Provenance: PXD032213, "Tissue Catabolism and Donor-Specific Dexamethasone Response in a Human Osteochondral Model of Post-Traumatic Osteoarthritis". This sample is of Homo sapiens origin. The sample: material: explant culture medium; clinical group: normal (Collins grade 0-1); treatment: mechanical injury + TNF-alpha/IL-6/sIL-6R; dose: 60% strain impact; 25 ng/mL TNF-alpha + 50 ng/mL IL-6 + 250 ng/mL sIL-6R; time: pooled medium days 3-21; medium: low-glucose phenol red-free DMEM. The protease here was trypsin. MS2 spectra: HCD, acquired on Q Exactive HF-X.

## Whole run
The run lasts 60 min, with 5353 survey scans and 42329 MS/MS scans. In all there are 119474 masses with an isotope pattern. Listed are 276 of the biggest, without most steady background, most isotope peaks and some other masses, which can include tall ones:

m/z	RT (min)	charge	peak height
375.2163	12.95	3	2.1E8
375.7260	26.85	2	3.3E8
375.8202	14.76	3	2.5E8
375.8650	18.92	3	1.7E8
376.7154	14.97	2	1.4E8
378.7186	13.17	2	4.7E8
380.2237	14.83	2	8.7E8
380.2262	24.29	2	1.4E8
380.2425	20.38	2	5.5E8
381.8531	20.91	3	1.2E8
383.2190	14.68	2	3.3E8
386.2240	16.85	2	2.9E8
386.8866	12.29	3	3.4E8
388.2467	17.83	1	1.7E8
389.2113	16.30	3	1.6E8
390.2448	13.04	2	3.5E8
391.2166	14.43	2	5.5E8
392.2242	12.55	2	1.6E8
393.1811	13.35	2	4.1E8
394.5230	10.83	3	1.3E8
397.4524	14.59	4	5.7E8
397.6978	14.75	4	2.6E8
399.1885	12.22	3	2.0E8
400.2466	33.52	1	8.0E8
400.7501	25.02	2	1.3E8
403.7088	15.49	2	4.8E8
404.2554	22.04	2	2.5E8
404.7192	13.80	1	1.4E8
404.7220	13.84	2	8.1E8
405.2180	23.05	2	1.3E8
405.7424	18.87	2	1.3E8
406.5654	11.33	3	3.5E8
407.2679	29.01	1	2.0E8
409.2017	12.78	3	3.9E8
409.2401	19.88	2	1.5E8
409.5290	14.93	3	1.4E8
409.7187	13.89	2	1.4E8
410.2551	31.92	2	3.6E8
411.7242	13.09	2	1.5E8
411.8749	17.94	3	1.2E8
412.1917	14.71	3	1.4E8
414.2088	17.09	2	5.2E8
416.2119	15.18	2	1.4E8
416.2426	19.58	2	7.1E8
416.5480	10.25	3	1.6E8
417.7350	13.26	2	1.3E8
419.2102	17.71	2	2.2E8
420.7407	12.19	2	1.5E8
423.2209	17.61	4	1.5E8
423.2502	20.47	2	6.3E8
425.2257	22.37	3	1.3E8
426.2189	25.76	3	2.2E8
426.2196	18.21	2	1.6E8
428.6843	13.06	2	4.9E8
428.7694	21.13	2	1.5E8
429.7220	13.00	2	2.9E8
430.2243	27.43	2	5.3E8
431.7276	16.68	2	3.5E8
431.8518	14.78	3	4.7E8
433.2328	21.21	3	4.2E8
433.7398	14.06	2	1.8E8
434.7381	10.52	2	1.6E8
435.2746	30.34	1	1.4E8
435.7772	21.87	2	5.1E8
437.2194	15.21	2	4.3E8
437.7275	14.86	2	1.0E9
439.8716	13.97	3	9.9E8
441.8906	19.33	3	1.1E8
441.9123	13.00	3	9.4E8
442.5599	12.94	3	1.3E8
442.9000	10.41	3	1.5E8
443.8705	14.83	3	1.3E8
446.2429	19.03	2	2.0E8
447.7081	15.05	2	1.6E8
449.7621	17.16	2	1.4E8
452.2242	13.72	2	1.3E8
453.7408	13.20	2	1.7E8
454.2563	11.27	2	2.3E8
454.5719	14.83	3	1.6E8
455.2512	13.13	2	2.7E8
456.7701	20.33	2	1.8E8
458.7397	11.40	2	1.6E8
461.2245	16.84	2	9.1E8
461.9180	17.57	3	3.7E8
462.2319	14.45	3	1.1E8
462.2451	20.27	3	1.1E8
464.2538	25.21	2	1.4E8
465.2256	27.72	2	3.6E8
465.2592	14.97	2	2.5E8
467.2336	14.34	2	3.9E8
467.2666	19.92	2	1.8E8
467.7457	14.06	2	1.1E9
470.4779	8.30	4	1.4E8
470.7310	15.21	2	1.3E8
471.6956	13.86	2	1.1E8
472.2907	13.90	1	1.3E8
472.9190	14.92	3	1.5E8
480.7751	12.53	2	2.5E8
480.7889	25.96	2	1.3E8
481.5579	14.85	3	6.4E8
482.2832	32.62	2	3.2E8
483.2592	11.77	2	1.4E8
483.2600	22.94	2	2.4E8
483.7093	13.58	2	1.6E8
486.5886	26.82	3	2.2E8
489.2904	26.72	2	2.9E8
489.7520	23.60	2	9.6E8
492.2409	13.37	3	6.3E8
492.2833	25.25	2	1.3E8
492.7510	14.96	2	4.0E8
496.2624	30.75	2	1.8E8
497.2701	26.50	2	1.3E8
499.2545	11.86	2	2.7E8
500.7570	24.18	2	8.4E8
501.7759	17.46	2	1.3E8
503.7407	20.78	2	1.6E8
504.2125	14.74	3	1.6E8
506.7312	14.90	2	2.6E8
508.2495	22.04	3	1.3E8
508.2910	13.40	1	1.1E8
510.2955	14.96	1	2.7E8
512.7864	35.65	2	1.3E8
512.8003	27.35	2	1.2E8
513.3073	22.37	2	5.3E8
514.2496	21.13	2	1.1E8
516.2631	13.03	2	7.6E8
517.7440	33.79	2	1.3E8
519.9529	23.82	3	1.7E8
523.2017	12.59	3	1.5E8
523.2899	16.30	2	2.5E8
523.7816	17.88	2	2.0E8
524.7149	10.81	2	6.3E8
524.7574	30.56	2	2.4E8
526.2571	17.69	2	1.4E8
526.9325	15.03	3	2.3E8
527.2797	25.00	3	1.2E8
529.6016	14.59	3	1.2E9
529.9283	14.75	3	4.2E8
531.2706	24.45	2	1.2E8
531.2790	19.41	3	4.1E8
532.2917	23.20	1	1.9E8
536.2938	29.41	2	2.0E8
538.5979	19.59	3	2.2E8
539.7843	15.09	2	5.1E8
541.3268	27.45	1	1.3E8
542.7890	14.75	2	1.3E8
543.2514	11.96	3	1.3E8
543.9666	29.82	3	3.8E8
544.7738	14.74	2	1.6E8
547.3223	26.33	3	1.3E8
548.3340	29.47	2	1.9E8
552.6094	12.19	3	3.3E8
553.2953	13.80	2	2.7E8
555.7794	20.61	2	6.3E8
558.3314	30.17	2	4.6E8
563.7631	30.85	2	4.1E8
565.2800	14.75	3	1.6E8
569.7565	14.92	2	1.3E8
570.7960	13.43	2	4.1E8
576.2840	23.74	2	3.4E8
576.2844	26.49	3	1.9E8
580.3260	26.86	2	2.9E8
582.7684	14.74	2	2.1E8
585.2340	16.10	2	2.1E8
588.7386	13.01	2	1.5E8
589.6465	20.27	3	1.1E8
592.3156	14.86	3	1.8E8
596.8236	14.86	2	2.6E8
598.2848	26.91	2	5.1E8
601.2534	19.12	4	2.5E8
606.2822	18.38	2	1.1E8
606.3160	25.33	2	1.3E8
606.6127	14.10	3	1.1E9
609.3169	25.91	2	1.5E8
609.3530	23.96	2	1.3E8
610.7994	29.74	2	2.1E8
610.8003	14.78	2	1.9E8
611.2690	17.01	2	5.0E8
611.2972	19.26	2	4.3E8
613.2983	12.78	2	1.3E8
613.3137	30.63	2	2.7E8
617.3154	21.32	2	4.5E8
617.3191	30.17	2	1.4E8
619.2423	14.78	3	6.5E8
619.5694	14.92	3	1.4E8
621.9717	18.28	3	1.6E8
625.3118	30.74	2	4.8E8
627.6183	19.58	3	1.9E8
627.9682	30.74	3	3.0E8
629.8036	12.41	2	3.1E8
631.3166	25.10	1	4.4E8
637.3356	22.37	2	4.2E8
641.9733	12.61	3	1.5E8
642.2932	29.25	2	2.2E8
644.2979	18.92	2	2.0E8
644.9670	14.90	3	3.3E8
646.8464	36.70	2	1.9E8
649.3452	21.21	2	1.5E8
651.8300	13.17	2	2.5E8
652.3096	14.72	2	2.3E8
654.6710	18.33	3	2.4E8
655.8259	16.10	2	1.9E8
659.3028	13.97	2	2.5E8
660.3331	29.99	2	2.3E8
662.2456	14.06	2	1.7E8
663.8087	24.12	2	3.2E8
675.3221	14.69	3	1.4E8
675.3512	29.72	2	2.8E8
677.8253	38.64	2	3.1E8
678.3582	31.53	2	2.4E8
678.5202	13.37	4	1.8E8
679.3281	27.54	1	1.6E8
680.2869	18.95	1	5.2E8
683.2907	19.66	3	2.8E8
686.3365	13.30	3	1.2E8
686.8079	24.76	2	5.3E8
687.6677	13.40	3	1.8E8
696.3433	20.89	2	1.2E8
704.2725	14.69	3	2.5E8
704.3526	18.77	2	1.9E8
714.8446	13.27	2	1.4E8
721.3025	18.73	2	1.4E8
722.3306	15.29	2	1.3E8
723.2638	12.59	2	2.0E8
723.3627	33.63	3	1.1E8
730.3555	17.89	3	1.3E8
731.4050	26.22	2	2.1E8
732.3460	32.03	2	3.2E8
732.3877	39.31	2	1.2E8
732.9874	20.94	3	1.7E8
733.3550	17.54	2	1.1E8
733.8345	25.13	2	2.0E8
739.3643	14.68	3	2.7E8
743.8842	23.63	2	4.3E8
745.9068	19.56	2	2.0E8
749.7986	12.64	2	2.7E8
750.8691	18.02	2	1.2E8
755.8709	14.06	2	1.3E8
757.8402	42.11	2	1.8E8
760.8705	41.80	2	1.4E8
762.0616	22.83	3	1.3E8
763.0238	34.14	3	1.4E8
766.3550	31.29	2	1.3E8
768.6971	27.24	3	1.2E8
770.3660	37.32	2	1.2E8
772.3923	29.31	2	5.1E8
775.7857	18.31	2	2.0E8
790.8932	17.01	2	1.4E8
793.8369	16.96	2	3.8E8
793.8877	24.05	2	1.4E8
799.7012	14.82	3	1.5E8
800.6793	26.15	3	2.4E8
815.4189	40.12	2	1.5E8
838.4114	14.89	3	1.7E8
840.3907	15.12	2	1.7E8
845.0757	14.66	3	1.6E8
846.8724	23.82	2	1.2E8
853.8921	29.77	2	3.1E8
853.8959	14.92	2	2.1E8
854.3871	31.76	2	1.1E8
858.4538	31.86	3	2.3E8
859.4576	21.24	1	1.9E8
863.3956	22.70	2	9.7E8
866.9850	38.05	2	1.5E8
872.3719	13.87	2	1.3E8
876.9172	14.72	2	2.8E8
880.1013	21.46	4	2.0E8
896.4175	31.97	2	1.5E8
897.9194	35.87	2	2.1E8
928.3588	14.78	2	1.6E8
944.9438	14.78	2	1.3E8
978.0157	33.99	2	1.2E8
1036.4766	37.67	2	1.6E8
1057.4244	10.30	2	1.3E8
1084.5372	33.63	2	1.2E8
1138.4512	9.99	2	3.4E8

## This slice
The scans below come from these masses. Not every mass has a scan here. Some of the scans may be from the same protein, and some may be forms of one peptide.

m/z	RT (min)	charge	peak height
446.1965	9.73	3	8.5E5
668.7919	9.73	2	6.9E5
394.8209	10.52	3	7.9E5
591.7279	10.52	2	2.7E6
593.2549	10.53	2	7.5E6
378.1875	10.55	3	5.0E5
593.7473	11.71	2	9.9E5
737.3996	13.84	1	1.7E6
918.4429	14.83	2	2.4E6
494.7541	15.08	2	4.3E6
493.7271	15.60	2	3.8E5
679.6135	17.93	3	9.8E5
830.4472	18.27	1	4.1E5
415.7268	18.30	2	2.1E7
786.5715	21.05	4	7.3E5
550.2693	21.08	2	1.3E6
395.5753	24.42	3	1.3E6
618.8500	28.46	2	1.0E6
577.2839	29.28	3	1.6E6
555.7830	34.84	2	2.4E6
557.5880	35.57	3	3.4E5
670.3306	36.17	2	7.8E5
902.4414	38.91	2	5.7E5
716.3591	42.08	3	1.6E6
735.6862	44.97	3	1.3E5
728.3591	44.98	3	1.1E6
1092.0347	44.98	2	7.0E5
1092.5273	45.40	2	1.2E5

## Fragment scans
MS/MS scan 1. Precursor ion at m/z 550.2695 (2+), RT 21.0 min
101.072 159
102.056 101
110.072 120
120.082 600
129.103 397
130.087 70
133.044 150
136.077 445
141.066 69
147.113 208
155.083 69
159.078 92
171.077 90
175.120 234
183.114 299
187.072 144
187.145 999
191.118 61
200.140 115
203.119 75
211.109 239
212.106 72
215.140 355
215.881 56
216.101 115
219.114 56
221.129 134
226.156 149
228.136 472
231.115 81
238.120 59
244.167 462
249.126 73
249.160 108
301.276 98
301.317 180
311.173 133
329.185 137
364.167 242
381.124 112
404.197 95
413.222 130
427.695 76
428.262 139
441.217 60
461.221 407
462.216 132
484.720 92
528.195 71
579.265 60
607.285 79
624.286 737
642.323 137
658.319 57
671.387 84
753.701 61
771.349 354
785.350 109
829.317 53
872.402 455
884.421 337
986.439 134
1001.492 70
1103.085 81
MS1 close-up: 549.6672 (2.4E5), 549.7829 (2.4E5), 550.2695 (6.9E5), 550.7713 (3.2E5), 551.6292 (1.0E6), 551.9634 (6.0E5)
Top hit: LNTFYGC(cam)PK (very strong)
Protein: 72 kDa type IV collagenase (MMP2, P08253)
Ion assignments:
120.082 imm(F)
129.103 y(1)-H2O+
130.087 y(1)-NH3+
133.044 imm(C(cam))
136.077 imm(Y)
147.113 y(1)+
200.140 a(2)+
211.109 b(2)-NH3+
216.101 NT internal
221.129 TF-CO internal
226.156 y(2)-H2O+
228.136 b(2)+
231.115 y(4)++
244.167 y(2)+
249.126 TF internal
311.173 b(3)-H2O+
329.185 b(3)+
381.124 YGC(cam) internal
404.197 y(3)+
427.695 y(7)-H2O++
461.221 y(4)+
484.720 y(8)-H2O++
528.195 FYGC(cam) internal
624.286 y(5)+
771.349 y(6)+
872.402 y(7)+
986.439 y(8)+

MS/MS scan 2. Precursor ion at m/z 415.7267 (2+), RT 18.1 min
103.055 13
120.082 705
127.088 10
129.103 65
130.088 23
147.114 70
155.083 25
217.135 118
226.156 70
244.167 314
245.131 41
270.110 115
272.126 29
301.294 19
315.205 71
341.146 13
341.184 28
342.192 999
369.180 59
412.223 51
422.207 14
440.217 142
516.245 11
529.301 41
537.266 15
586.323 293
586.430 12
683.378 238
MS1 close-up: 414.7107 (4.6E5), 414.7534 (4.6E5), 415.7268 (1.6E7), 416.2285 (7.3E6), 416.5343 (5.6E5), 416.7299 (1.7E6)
Top hit: FPGDVAPK (very strong)
Protein: 72 kDa type IV collagenase (MMP2, P08253)
Ion assignments:
120.082 imm(F)
127.088 PG-CO internal
129.103 y(1)-H2O+
130.088 y(1)-NH3+
147.114 y(1)+
155.083 PG internal
217.135 a(2)+
226.156 y(2)-H2O+
244.167 y(2)+
245.131 b(2)+
270.110 PGD internal
272.126 GDV internal
315.205 y(3)+
342.192 y(7)++
369.180 PGDV internal
440.217 PGDVA internal
516.245 b(5)+
529.301 y(5)+
537.266 PGDVAP internal
586.323 y(6)+
683.378 y(7)+

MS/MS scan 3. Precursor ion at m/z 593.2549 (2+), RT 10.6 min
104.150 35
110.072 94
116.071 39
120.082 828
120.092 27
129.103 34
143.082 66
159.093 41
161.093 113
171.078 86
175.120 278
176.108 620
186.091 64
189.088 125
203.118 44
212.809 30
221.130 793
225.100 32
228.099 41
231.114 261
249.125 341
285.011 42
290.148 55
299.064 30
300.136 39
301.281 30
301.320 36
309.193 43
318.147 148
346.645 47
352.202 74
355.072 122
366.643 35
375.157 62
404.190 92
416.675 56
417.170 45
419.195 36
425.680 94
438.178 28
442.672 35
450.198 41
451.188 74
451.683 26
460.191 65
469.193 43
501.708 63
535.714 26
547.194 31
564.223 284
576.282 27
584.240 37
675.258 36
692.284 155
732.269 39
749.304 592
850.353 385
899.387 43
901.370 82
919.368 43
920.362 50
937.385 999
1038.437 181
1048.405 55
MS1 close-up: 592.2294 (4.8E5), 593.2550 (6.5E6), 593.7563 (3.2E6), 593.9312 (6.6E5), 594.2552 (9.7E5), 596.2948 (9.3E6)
Top hit: FTSTGQC(cam)NDR (very strong)
Protein: Fibrillin-1 (FBN1, P35555)
Ion assignments:
120.082 imm(F)
161.093 TS-CO internal
171.078 TS-H2O internal
175.120 y(1)+
189.088 TS internal
221.130 a(2)+
231.114 b(2)-H2O+
249.125 b(2)+
290.148 y(2)+
318.147 b(3)-H2O+
346.645 y(5)++
366.643 y(6)-NH3++
375.157 y(6)++
404.190 y(3)+
416.675 y(7)-H2O++
417.170 y(7)-NH3++
419.195 b(4)-H2O+
425.680 y(7)++
460.191 y(8)-H2O++
469.193 y(8)++
547.194 y(4)-NH3+
564.223 y(4)+
675.258 y(5)-NH3+
692.284 y(5)+
749.304 y(6)+
850.353 y(7)+
919.368 y(8)-H2O+
920.362 y(8)-NH3+
937.385 y(8)+
1038.437 y(9)+

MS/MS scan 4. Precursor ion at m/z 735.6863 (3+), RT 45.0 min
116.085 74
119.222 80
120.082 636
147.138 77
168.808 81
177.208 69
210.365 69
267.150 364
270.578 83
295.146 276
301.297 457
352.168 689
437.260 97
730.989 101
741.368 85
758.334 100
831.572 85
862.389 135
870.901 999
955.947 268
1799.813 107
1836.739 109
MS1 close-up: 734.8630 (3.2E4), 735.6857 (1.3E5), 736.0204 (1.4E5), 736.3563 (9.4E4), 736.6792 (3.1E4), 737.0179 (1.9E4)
Top hit: FFGLPQTGDLDQNTIETMR and a sodium ion in place of a proton (+21.982 Da), position not fixed by the fragments (weak)
Protein: 72 kDa type IV collagenase (MMP2, P08253), if the peptide is right
Ion assignments:
120.082 imm(F)
267.150 a(2)+
295.146 b(2)+
352.168 b(3)+
862.389 y(15)-NH3++
870.901 y(15)++
955.947 y(17)++

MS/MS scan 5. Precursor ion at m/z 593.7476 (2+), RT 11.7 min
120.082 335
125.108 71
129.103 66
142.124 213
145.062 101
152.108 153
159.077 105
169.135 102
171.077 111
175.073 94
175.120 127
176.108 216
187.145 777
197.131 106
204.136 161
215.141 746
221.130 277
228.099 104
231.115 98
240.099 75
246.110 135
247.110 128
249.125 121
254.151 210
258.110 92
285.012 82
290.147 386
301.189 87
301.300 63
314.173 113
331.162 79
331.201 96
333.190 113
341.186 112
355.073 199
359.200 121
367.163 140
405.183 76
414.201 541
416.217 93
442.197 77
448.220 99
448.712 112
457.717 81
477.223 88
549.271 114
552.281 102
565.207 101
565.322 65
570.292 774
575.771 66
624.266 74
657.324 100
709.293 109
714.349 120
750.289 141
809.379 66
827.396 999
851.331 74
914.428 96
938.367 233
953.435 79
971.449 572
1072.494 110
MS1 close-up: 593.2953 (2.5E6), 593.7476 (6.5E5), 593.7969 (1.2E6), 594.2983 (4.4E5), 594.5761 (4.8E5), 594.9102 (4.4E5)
Compared with scan 3, this peptide measures about 0.99 Da heavier. The peaks in common include that scan's b(2)+, y(1)+ and y(2)+. Moved by the same mass: that scan's y(4)+ to 565.207, y(6)+ to 750.289, y(7)+ to 851.331, y(8)+ to 938.367.
Top hit: FTSTGQC(cam)N(deam)DR (strong)
Protein: Fibrillin-1 (FBN1, P35555)
Ion assignments:
120.082 imm(F)
175.120 y(1)+
221.130 a(2)+
231.115 b(2)-H2O+
249.125 b(2)+
290.147 y(2)+
565.207 y(4)+
750.289 y(6)+
851.331 y(7)+
938.367 y(8)+

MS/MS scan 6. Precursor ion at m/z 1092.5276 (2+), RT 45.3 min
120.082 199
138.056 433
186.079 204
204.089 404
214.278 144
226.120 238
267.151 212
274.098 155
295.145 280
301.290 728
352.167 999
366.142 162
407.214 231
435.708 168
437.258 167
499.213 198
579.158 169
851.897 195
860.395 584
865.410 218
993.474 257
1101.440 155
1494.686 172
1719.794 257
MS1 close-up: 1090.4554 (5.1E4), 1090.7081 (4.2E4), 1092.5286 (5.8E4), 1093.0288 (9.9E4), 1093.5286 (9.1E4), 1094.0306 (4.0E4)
Top hit: FFGLPQTGDLDQN(deam)TIETMR (moderate)
Protein: 72 kDa type IV collagenase (MMP2, P08253), if the peptide is right
Ion assignments:
120.082 imm(F)
226.120 PQ internal
267.151 a(2)+
295.145 b(2)+
352.167 b(3)+
407.214 y(3)+
499.213 PQTGD internal
851.897 y(15)-NH3++
860.395 y(15)++
865.410 y(7)+
993.474 y(8)+
1494.686 y(13)+
1719.794 y(15)+

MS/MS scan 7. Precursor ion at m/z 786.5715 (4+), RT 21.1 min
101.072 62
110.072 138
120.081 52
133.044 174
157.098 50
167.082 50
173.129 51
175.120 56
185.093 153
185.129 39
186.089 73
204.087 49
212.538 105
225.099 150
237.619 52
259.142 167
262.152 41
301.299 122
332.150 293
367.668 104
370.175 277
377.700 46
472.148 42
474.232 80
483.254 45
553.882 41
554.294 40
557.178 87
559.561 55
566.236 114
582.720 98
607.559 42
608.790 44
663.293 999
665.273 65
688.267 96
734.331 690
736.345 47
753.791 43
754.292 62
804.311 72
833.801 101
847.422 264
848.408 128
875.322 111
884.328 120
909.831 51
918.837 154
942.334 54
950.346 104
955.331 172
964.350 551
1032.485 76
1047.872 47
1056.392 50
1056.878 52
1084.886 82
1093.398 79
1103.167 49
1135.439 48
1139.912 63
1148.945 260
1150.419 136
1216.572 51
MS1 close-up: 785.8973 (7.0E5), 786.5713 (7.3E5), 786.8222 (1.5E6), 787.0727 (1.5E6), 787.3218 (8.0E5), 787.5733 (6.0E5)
Top hit: HSC(cam)GDGFC(cam)SRPNMC(cam)TC(cam)PSGQIAPSC(cam)GSR (very strong)
Protein: Fibrillin-1 (FBN1, P35555)
Ion assignments:
101.072 imm(Q)
110.072 imm(H)
120.081 imm(F)
133.044 imm(C(cam))
157.098 PS-CO internal
167.082 PS-H2O internal
175.120 y(1)+
185.093 PS internal
185.129 IA internal
186.089 GQ internal
225.099 b(2)+
262.152 y(2)+
332.150 y(6)++
367.668 y(7)++
370.175 PSGQ internal
483.254 PSGQI internal
554.294 PSGQIA internal
557.178 b(5)+
566.236 y(5)+
582.720 b(10)++
608.790 y(12)++
663.293 y(6)+
688.267 b(12)++
734.331 y(7)+
753.791 b(13)++
754.292 b(13)++ isotope
833.801 b(14)++
847.422 y(8)+
875.322 b(15)-H2O++
884.328 b(15)++
955.331 b(16)-H2O++
964.350 b(16)++
1032.485 y(10)+
1047.872 b(18)-NH3++
1056.392 b(18)++
1084.886 b(19)++
1139.912 b(20)-H2O++
1148.945 b(20)++
1216.572 y(12)+

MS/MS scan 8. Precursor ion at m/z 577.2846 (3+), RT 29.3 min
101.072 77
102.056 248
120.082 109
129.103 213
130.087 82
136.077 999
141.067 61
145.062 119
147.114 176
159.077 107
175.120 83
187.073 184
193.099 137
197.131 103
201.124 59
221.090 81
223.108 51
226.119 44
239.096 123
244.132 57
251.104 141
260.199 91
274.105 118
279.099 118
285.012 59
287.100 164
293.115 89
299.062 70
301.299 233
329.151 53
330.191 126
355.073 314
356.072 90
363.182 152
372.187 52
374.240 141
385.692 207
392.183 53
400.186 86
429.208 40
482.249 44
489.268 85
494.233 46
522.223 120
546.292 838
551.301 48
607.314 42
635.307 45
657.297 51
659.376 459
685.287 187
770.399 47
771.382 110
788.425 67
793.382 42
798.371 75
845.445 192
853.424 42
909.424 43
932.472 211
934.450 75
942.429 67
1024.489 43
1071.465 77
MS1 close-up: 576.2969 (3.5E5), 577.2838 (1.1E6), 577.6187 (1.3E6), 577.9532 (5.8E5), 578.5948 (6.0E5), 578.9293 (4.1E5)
Top hit: YDKDYLSGELGDNLK (very strong)
Protein: Fibrillin-1 (FBN1, P35555)
Ion assignments:
102.056 imm(E)
129.103 y(1)-H2O+
130.087 y(1)-NH3+
136.077 imm(Y)
145.062 SG internal
147.114 y(1)+
159.077 GE-CO internal
187.073 GE internal
201.124 LS internal
244.132 DK internal
251.104 a(2)+
260.199 y(2)+
274.105 SGE internal
279.099 b(2)+
287.100 GDN internal
330.191 y(6)++
374.240 y(3)+
392.183 DYL internal
400.186 LGDN internal
489.268 y(4)+
522.223 b(4)+
546.292 y(5)+
657.297 a(5)+
659.376 y(6)+
685.287 b(5)+
770.399 y(7)-H2O+
771.382 y(7)-NH3+
788.425 y(7)+
798.371 b(6)+
845.445 y(8)+
932.472 y(9)+
942.429 b(8)+
1071.465 b(9)+

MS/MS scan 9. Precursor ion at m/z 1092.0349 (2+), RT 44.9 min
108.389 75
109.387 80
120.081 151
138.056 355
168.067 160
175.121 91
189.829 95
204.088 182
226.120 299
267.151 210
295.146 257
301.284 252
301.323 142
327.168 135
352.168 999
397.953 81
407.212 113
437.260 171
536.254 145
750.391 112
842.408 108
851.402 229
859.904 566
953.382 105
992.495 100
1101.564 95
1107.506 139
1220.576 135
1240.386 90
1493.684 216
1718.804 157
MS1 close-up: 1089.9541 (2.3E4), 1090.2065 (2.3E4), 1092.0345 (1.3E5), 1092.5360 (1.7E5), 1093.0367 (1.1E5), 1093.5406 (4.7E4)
Top hit: FFGLPQTGDLDQNTIETMR (very strong)
Protein: 72 kDa type IV collagenase (MMP2, P08253)
Ion assignments:
120.081 imm(F)
175.121 y(1)+
226.120 PQ internal
267.151 a(2)+
295.146 b(2)+
327.168 PQT internal
352.168 b(3)+
407.212 y(3)+
536.254 y(4)+
750.391 y(6)+
851.402 y(15)-NH3++
859.904 y(15)++
992.495 y(8)+
1107.506 y(9)+
1220.576 y(10)+
1493.684 y(13)+
1718.804 y(15)+

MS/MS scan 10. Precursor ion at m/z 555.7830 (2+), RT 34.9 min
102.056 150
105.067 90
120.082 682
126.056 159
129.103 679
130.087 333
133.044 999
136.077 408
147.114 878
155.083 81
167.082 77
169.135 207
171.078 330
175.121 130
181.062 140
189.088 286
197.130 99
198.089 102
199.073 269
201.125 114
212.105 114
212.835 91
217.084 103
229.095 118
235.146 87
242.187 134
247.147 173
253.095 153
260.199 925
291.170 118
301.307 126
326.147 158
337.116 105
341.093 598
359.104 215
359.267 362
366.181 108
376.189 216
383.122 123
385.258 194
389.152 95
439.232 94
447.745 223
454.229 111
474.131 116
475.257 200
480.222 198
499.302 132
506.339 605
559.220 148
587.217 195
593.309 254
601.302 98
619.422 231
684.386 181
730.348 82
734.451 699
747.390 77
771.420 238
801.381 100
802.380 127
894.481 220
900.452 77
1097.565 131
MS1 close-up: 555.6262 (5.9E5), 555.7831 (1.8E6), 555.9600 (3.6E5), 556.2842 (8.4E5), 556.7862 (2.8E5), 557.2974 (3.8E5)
Top hit: ESC(cam)N(deam)LFVLK (very strong)
Protein: 72 kDa type IV collagenase (MMP2, P08253)
Ion assignments:
102.056 a(1)+
120.082 imm(F)
129.103 y(1)-H2O+
130.087 y(1)-NH3+
133.044 imm(C(cam))
147.114 y(1)+
189.088 a(2)+
199.073 b(2)-H2O+
217.084 b(2)+
242.187 y(2)-H2O+
247.147 FV internal
260.199 y(2)+
359.104 b(3)-H2O+
359.267 y(3)+
376.189 N(deam)LF internal
389.152 C(cam)N(deam)L internal
439.232 y(7)-NH3++
447.745 y(7)++
474.131 b(4)-H2O+
475.257 N(deam)LFV internal
506.339 y(4)+
587.217 b(5)-H2O+
619.422 y(5)+
734.451 y(6)+
894.481 y(7)+

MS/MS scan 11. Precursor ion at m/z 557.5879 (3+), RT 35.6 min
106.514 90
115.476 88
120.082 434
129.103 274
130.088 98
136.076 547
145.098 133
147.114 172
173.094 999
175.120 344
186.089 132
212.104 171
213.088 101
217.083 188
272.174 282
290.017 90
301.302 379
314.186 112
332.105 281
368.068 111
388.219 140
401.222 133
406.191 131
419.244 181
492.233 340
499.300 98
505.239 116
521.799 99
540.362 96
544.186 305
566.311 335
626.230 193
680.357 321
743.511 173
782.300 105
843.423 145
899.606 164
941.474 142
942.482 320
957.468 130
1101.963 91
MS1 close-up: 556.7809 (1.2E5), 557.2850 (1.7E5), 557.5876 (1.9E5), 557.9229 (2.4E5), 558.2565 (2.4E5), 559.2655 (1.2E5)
Top hit: C(cam)GNPDVANYNFFPR (very strong)
Protein: 72 kDa type IV collagenase (MMP2, P08253)
Ion assignments:
120.082 imm(F)
136.076 imm(Y)
175.120 y(1)+
272.174 y(2)+
332.105 b(3)+
419.244 y(3)+
544.186 b(5)+
566.311 y(4)+
626.230 b(6)-NH3+
680.357 y(5)+
843.423 y(6)+
957.468 y(7)+

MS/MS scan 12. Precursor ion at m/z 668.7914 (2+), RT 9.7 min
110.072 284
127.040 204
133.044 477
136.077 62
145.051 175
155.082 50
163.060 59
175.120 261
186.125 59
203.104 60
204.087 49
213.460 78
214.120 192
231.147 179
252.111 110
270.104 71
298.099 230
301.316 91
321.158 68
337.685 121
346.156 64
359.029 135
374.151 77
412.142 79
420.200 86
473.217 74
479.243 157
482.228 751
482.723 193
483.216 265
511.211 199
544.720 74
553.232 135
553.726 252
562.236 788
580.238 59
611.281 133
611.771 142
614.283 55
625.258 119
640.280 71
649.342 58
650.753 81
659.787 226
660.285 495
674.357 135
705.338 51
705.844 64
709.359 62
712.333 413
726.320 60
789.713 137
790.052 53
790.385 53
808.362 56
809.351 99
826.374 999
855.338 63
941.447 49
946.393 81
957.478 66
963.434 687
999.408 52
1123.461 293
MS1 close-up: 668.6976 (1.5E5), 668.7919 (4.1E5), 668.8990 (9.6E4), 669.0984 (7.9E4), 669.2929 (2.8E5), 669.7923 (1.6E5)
Top hit: GGVC(cam)HNTEGSYR (very strong)
Protein: Fibrillin-1 (FBN1, P35555)
Ion assignments:
110.072 imm(H)
133.044 imm(C(cam))
136.077 imm(Y)
175.120 y(1)+
186.125 a(3)+
214.120 b(3)+
252.111 HN internal
270.104 C(cam)H-CO internal
298.099 C(cam)H internal
321.158 y(2)-NH3+
346.156 a(4)+
374.151 b(4)+
412.142 C(cam)HN internal
473.217 y(8)-H2O++
482.228 y(8)++
483.216 a(5)+
511.211 b(5)+
553.232 y(9)-H2O++
553.726 y(9)-NH3++
562.236 y(9)++
611.281 y(5)+
611.771 y(10)++
625.258 b(6)+
640.280 y(11)++
659.787 precursor-H2O++
660.285 precursor-NH3++
712.333 y(6)+
808.362 y(7)-H2O+
809.351 y(7)-NH3+
826.374 y(7)+
855.338 b(8)+
963.434 y(8)+
999.408 b(10)+
1123.461 y(9)+

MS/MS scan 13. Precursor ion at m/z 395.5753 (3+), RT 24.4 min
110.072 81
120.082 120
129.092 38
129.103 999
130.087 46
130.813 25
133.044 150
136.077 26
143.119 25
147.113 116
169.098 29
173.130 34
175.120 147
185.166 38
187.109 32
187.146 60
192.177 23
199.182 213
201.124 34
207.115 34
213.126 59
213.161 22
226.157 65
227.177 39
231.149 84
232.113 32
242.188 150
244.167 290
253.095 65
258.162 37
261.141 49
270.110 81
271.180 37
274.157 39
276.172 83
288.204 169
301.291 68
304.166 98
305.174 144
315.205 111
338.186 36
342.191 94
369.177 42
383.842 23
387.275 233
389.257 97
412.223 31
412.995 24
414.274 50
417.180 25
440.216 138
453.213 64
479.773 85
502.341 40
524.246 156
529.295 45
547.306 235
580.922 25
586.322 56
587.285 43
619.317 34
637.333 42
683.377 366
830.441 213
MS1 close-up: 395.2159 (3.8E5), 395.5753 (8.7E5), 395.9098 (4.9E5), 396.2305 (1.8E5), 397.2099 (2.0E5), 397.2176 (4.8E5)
Compared with scan 2, the neutral mass is about 354.27 Da heavier. The peaks in common include scan 2's y(1)+, y(2)+, y(3)+, y(5)+, y(6)+, y(7)+ and y(7)++.
Top hit: IIKFPGDVAPK (very strong)
Protein: 72 kDa type IV collagenase (MMP2, P08253)
Ion assignments:
120.082 imm(F)
129.103 y(1)-H2O+
130.087 y(1)-NH3+
147.113 y(1)+
199.182 a(2)+
226.157 y(2)-H2O+
227.177 b(2)+
244.167 y(2)+
270.110 PGD internal
315.205 y(3)+
342.191 y(7)++
369.177 PGDV internal
389.257 IKF internal
414.274 y(4)+
417.180 FPGD internal
440.216 PGDVA internal
479.773 y(9)++
502.341 b(4)+
529.295 y(5)+
586.322 y(6)+
683.377 y(7)+
830.441 y(8)+

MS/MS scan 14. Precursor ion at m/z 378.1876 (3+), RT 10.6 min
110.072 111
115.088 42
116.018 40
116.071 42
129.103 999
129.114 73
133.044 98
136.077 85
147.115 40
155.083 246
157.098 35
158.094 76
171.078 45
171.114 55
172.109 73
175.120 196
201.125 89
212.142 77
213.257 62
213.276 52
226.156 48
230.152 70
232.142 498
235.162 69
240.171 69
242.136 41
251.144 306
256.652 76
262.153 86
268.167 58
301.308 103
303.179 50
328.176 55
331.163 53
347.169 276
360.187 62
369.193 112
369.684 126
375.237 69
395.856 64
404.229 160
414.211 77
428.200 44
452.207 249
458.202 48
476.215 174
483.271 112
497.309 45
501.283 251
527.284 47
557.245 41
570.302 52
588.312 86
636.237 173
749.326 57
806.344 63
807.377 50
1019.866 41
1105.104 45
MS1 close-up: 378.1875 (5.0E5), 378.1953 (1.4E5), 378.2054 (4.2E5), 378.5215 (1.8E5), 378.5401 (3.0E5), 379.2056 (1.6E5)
Top hit: TKPGIC(cam)EN(deam)GR (very strong)
Protein: Fibrillin-1 (FBN1, P35555) (or a close relative)
Ion assignments:
129.114 imm(R)
133.044 imm(C(cam))
158.094 y(1)-NH3+
175.120 y(1)+
212.142 b(2)-H2O+
230.152 b(2)+
232.142 y(2)+
268.167 PGI internal
347.169 y(3)+
428.200 PGIC(cam) internal
452.207 y(8)++
458.202 y(4)-H2O+
476.215 y(4)+
497.309 b(5)+
557.245 PGIC(cam)E internal
636.237 y(5)+
749.326 y(6)+
806.344 y(7)+

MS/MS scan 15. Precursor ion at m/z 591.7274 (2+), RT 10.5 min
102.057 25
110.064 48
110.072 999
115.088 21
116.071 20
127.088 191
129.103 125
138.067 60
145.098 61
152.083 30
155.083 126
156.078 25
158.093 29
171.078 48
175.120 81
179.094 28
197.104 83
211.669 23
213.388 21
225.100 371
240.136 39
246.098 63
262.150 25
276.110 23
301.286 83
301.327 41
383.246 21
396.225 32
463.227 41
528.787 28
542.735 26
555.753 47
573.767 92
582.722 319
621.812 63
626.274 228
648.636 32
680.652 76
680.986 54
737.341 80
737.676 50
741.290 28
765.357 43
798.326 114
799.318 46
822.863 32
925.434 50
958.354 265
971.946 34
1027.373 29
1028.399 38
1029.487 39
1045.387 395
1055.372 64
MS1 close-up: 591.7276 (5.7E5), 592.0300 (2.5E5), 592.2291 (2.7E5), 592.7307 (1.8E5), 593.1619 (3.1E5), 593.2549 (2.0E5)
Relative to scan 7, the neutral mass is about 1960.82 Da lighter. Recurring here: scan 7's b(2)+, y(1)+ and y(2)+.
Top hit: HSC(cam)GDGFC(cam)SR (very strong)
Protein: Fibrillin-1 (FBN1, P35555)
Ion assignments:
110.072 imm(H)
158.093 y(1)-NH3+
175.120 y(1)+
197.104 a(2)+
225.100 b(2)+
262.150 y(2)+
582.722 precursor-H2O++
626.274 y(5)+
798.326 y(7)+
958.354 y(8)+
1027.373 y(9)-H2O+
1045.387 y(9)+

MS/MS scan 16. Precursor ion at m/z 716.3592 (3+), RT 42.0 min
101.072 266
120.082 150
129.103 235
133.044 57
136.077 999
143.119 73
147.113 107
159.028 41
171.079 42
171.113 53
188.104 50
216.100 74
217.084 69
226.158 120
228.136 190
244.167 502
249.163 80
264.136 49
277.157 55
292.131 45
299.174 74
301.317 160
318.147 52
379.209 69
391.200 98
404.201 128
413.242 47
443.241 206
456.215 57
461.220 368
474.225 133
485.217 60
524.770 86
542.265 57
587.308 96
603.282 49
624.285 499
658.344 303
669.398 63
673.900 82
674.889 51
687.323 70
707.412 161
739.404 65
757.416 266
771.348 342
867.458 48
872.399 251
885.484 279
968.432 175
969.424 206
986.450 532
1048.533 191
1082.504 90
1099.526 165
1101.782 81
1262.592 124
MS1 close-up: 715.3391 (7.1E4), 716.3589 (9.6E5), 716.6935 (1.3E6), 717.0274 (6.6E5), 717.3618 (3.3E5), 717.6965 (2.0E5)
Compared with scan 1, the neutral mass is about 1047.53 Da heavier. Recurring here: that scan's y(1)+, y(2)+, y(3)+, y(4)+, y(5)+, y(6)+, y(7)+ and y(8)+.
Top hit: TDKELAVQYLNTFYGC(cam)PK (very strong)
Protein: 72 kDa type IV collagenase (MMP2, P08253)
Ion assignments:
101.072 imm(Q)
120.082 imm(F)
129.103 y(1)-H2O+
133.044 imm(C(cam))
136.077 imm(Y)
143.119 AV-CO internal
147.113 y(1)+
171.113 AV internal
188.104 NT-CO internal
216.100 NT internal
217.084 b(2)+
226.158 y(2)-H2O+
228.136 VQ internal
244.167 y(2)+
249.163 YL-CO internal
264.136 QY-CO internal
277.157 YL internal
292.131 QY internal
299.174 AVQ internal
379.209 b(7)++
391.200 VQY internal
404.201 y(3)+
413.242 ELAV internal
443.241 b(8)++
456.215 b(4)-H2O+
461.220 y(4)+
474.225 b(4)+
485.217 y(8)-NH3++
524.770 b(9)++
587.308 b(5)+
624.285 y(5)+
658.344 b(6)+
687.323 y(11)-NH3++
739.404 b(7)-H2O+
757.416 b(7)+
771.348 y(6)+
867.458 b(8)-H2O+
872.399 y(7)+
885.484 b(8)+
968.432 y(8)-H2O+
969.424 y(8)-NH3+
986.450 y(8)+
1048.533 b(9)+
1082.504 y(9)-NH3+
1099.526 y(9)+
1262.592 y(10)+

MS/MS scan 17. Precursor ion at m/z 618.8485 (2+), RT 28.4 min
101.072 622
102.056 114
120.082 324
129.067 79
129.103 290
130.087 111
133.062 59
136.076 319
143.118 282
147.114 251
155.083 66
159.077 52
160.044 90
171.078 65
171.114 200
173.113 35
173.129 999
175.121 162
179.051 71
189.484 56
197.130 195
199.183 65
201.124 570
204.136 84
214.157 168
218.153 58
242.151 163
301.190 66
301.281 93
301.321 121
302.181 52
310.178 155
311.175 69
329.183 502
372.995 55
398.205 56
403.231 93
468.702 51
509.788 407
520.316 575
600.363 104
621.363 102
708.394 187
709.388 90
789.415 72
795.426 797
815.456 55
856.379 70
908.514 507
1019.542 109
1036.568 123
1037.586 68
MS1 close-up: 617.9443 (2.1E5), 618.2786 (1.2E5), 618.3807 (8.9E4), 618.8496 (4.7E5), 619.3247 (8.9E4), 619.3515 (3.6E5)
Top hit: SLQISSTPLYK (very strong)
Protein: Fibrillin-1 (FBN1, P35555)
Ion assignments:
101.072 imm(Q)
129.103 y(1)-H2O+
130.087 y(1)-NH3+
136.076 imm(Y)
147.114 y(1)+
173.129 a(2)+
201.124 b(2)+
214.157 LQ-CO internal
242.151 LQ internal
301.190 a(3)+
302.181 y(5)-H2O++
310.178 y(2)+
311.175 b(3)-H2O+
329.183 b(3)+
509.788 y(9)-H2O++
520.316 y(4)+
621.363 y(5)+
708.394 y(6)+
795.426 y(7)+
908.514 y(8)+
1019.542 y(9)-NH3+
1036.568 y(9)+

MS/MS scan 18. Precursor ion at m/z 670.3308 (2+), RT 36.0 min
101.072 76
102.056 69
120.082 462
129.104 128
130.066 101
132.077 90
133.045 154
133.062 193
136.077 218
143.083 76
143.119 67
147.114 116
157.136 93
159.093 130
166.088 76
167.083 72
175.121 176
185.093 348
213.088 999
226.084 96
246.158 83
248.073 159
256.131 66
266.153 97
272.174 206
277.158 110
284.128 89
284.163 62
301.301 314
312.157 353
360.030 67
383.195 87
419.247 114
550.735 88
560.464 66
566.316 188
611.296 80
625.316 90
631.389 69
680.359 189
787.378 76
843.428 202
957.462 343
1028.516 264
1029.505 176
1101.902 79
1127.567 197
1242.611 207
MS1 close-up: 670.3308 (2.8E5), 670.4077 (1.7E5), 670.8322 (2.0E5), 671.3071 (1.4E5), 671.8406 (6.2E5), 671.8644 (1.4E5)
Against scan 11, this peptide measures about 331.09 Da lighter. Shared peaks include scan 11's y(1)+, y(2)+, y(3)+, y(4)+, y(5)+, y(6)+ and y(7)+. Shifted by that mass: that scan's b(5)+ to 213.088 (b(2)+ here).
Top hit: PDVANYNFFPR (very strong)
Protein: 72 kDa type IV collagenase (MMP2, P08253)
Ion assignments:
120.082 imm(F)
136.077 imm(Y)
175.121 y(1)+
185.093 a(2)+
213.088 b(2)+
272.174 y(2)+
284.163 a(3)+
312.157 b(3)+
383.195 b(4)+
419.247 y(3)+
566.316 y(4)+
680.359 y(5)+
843.428 y(6)+
957.462 y(7)+
1028.516 y(8)+
1127.567 y(9)+
1242.611 y(10)+

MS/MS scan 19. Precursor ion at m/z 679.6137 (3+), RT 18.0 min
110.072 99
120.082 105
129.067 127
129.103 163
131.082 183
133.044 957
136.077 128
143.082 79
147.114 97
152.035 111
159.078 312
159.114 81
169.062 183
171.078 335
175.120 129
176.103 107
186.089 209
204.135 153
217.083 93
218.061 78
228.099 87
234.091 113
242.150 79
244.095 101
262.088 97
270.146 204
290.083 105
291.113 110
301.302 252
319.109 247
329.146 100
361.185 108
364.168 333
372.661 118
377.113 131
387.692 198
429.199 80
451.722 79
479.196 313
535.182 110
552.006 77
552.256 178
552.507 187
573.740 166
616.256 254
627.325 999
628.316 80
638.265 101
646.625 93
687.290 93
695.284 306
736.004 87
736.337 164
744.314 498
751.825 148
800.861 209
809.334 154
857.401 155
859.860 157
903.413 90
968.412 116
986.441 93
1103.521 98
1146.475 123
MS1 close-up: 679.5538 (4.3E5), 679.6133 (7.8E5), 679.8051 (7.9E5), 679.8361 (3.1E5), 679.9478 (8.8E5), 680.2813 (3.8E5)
Top hit: TGC(cam)TDINEC(cam)EIGAHN(deam)C(cam)GK (very strong)
Protein: Fibrillin-1 (FBN1, P35555)
Ion assignments:
110.072 imm(H)
129.103 y(1)-H2O+
131.082 a(2)+
133.044 imm(C(cam))
147.114 y(1)+
159.078 b(2)+
204.135 y(2)+
242.150 IGA internal
291.113 a(3)+
319.109 b(3)+
364.168 y(3)+
372.661 y(7)++
377.113 C(cam)TD internal
429.199 y(8)++
479.196 y(4)+
535.182 b(5)+
573.740 y(10)++
616.256 y(5)+
638.265 y(11)++
687.290 y(6)+
695.284 y(12)++
744.314 y(7)+
751.825 y(13)++
809.334 y(14)++
857.401 y(8)+
859.860 y(15)++
986.441 y(9)+
1146.475 y(10)+

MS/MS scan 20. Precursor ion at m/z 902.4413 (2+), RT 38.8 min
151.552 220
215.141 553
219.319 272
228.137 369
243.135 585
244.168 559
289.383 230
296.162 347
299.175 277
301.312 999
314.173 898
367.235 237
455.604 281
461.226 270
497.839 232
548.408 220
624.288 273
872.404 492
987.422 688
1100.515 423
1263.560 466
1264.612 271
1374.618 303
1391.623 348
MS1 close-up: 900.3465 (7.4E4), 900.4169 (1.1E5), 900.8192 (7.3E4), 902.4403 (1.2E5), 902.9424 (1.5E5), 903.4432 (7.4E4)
Compared with scan 16, the neutral mass is about 343.19 Da lighter. Recurring here: that scan's y(2)+, y(4)+, y(5)+ and y(7)+.
Top hit: ELAVQYLN(deam)TFYGC(cam)PK (very strong)
Protein: 72 kDa type IV collagenase (MMP2, P08253)
Ion assignments:
215.141 a(2)+
228.137 VQ internal
243.135 b(2)+
244.168 y(2)+
296.162 b(3)-H2O+
299.175 AVQ internal
314.173 b(3)+
461.226 y(4)+
624.288 y(5)+
872.404 y(7)+
987.422 y(8)+
1100.515 y(9)+
1263.560 y(10)+
1374.618 y(11)-NH3+
1391.623 y(11)+

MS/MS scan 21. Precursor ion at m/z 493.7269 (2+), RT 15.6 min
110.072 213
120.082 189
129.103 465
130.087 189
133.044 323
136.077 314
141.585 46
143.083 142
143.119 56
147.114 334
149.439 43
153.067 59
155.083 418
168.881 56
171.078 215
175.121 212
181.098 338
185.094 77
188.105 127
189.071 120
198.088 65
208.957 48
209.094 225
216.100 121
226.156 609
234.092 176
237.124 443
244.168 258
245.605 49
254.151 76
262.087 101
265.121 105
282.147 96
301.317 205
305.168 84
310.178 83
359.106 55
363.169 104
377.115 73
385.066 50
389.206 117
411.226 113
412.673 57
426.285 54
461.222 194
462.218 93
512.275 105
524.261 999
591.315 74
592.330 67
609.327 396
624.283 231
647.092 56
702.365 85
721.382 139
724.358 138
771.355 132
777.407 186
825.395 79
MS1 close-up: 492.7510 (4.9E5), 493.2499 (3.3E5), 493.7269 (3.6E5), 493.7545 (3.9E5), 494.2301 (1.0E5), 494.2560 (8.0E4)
Relative to scan 1, this peptide measures about 113.09 Da lighter. Recurring here: that scan's y(1)+, y(2)+, y(4)+, y(5)+ and y(6)+. Shifted by that mass: scan 1's b(3)+ to 216.100 (b(2)+ here).
Top hit: NTFYGC(cam)PK (very strong)
Protein: 72 kDa type IV collagenase (MMP2, P08253)
Ion assignments:
120.082 imm(F)
129.103 y(1)-H2O+
130.087 y(1)-NH3+
133.044 imm(C(cam))
136.077 imm(Y)
147.114 y(1)+
188.105 a(2)+
198.088 b(2)-H2O+
216.100 b(2)+
226.156 y(2)-H2O+
244.168 y(2)+
363.169 b(3)+
461.222 y(4)+
624.283 y(5)+
771.355 y(6)+

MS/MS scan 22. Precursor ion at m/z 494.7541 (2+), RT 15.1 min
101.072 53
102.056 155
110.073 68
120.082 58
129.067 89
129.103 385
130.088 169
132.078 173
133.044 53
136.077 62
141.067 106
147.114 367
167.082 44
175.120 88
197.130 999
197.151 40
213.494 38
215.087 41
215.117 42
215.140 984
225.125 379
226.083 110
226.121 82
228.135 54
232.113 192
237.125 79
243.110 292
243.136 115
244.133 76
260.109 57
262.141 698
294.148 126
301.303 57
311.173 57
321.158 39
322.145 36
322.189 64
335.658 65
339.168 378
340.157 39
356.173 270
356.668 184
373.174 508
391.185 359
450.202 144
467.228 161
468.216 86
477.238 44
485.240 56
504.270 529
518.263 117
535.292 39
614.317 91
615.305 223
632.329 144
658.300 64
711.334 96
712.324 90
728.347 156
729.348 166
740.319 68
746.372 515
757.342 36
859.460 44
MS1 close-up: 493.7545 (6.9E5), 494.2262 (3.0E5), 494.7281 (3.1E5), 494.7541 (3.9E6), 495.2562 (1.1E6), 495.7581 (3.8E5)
Top hit: ELNQLEDK (very strong)
Protein: Fibrillin-1 (FBN1, P35555)
Ion assignments:
101.072 imm(Q)
102.056 a(1)+
129.103 y(1)-H2O+
130.088 y(1)-NH3+
147.114 y(1)+
215.117 NQ-CO internal
215.140 a(2)+
225.125 b(2)-H2O+
228.135 LN internal
243.110 NQ internal
243.136 b(2)+
244.133 y(2)-H2O+
262.141 y(2)+
339.168 b(3)-H2O+
373.174 y(3)-H2O+
391.185 y(3)+
467.228 b(4)-H2O+
468.216 b(4)-NH3+
485.240 b(4)+
504.270 y(4)+
614.317 y(5)-H2O+
615.305 y(5)-NH3+
632.329 y(5)+
729.348 y(6)-NH3+
746.372 y(6)+
859.460 y(7)+

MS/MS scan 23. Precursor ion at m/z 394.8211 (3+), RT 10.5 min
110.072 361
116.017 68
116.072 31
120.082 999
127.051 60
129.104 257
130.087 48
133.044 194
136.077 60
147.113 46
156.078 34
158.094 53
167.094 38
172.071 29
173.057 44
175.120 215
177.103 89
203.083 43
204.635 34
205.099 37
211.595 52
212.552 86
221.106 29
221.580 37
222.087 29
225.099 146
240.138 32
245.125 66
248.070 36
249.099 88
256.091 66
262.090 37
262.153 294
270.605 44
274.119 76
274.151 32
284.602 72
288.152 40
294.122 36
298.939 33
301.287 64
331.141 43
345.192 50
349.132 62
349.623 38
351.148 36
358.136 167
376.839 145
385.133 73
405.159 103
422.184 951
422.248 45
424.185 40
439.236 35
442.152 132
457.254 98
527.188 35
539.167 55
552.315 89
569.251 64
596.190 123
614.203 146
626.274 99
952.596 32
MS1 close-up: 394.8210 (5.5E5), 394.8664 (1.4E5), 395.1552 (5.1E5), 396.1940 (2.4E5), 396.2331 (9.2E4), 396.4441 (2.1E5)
The same neutral mass as scan 15, in a different charge state and at about the same time. Shared peaks include scan 15's b(2)+, y(1)+, y(2)+ and y(5)+.
Top hit: HSC(cam)GDGFC(cam)SR (very strong)
Protein: Fibrillin-1 (FBN1, P35555)
Ion assignments:
110.072 imm(H)
120.082 imm(F)
133.044 imm(C(cam))
158.094 y(1)-NH3+
173.057 GD internal
175.120 y(1)+
177.103 GF-CO internal
203.083 y(3)-NH3++
205.099 GF internal
211.595 y(3)++
221.580 b(4)++
225.099 b(2)+
245.125 y(2)-NH3+
248.070 SC(cam) internal
262.153 y(2)+
349.132 y(9)+++
385.133 b(3)+
405.159 y(3)-NH3+
422.184 y(3)+
442.152 b(4)+
539.167 b(5)-H2O+
569.251 y(4)+
596.190 b(6)-H2O+
614.203 b(6)+
626.274 y(5)+

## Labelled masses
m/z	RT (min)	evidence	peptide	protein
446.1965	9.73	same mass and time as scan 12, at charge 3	GGVC(cam)HNTEGSYR	FBN1
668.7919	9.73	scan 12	GGVC(cam)HNTEGSYR	FBN1
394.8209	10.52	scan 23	HSC(cam)GDGFC(cam)SR	FBN1
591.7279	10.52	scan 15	HSC(cam)GDGFC(cam)SR	FBN1
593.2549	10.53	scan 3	FTSTGQC(cam)NDR	FBN1
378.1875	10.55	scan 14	TKPGIC(cam)EN(deam)GR	FBN1 (or a close relative)
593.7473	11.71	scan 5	FTSTGQC(cam)N(deam)DR	FBN1
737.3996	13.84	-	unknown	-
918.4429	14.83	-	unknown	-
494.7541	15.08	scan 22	ELNQLEDK	FBN1
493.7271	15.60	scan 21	NTFYGC(cam)PK	MMP2
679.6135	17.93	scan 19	TGC(cam)TDINEC(cam)EIGAHN(deam)C(cam)GK	FBN1
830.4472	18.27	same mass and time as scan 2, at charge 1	FPGDVAPK	MMP2
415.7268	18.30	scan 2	FPGDVAPK	MMP2
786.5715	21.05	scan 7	HSC(cam)GDGFC(cam)SRPNMC(cam)TC(cam)PSGQIAPSC(cam)GSR	FBN1
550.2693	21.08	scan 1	LNTFYGC(cam)PK	MMP2
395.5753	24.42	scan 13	IIKFPGDVAPK	MMP2
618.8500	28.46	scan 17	SLQISSTPLYK	FBN1
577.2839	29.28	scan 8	YDKDYLSGELGDNLK	FBN1
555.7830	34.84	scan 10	ESC(cam)N(deam)LFVLK	MMP2
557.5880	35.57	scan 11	C(cam)GNPDVANYNFFPR	MMP2
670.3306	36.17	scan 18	PDVANYNFFPR	MMP2
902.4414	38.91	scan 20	ELAVQYLN(deam)TFYGC(cam)PK	MMP2
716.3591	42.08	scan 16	TDKELAVQYLNTFYGC(cam)PK	MMP2
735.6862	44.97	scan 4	FFGLPQTGDLDQNTIETMR plus a sodium ion in place of a proton (+21.982 Da), site not determined (only a guess)	MMP2, if the peptide is right
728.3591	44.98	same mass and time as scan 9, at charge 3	FFGLPQTGDLDQNTIETMR	MMP2
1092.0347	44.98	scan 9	FFGLPQTGDLDQNTIETMR	MMP2
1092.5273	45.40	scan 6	FFGLPQTGDLDQN(deam)TIETMR (uncertain)	MMP2, if the peptide is right

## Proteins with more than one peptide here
- Scans 1, 2, 9, 10, 11, 13, 16, 18, 20 and 21: 10 peptides of 72 kDa type IV collagenase (MMP2, P08253). These scans cover residues 34-71, 80-98 and 102-115 of its 660 residues. Scans 4 and 6 may belong here too.
- Scans 3, 5, 7, 8, 12, 14, 15, 17, 19, 22 and 23: 9 peptides of Fibrillin-1 (FBN1, P35555). These scans cover residues 87-114, 1126-1137, 1318-1335, 1841-1850, 2297-2306, 2828-2838 and 2841-2863 of its 2871 residues. 1 of the peptides could also come from a close relative.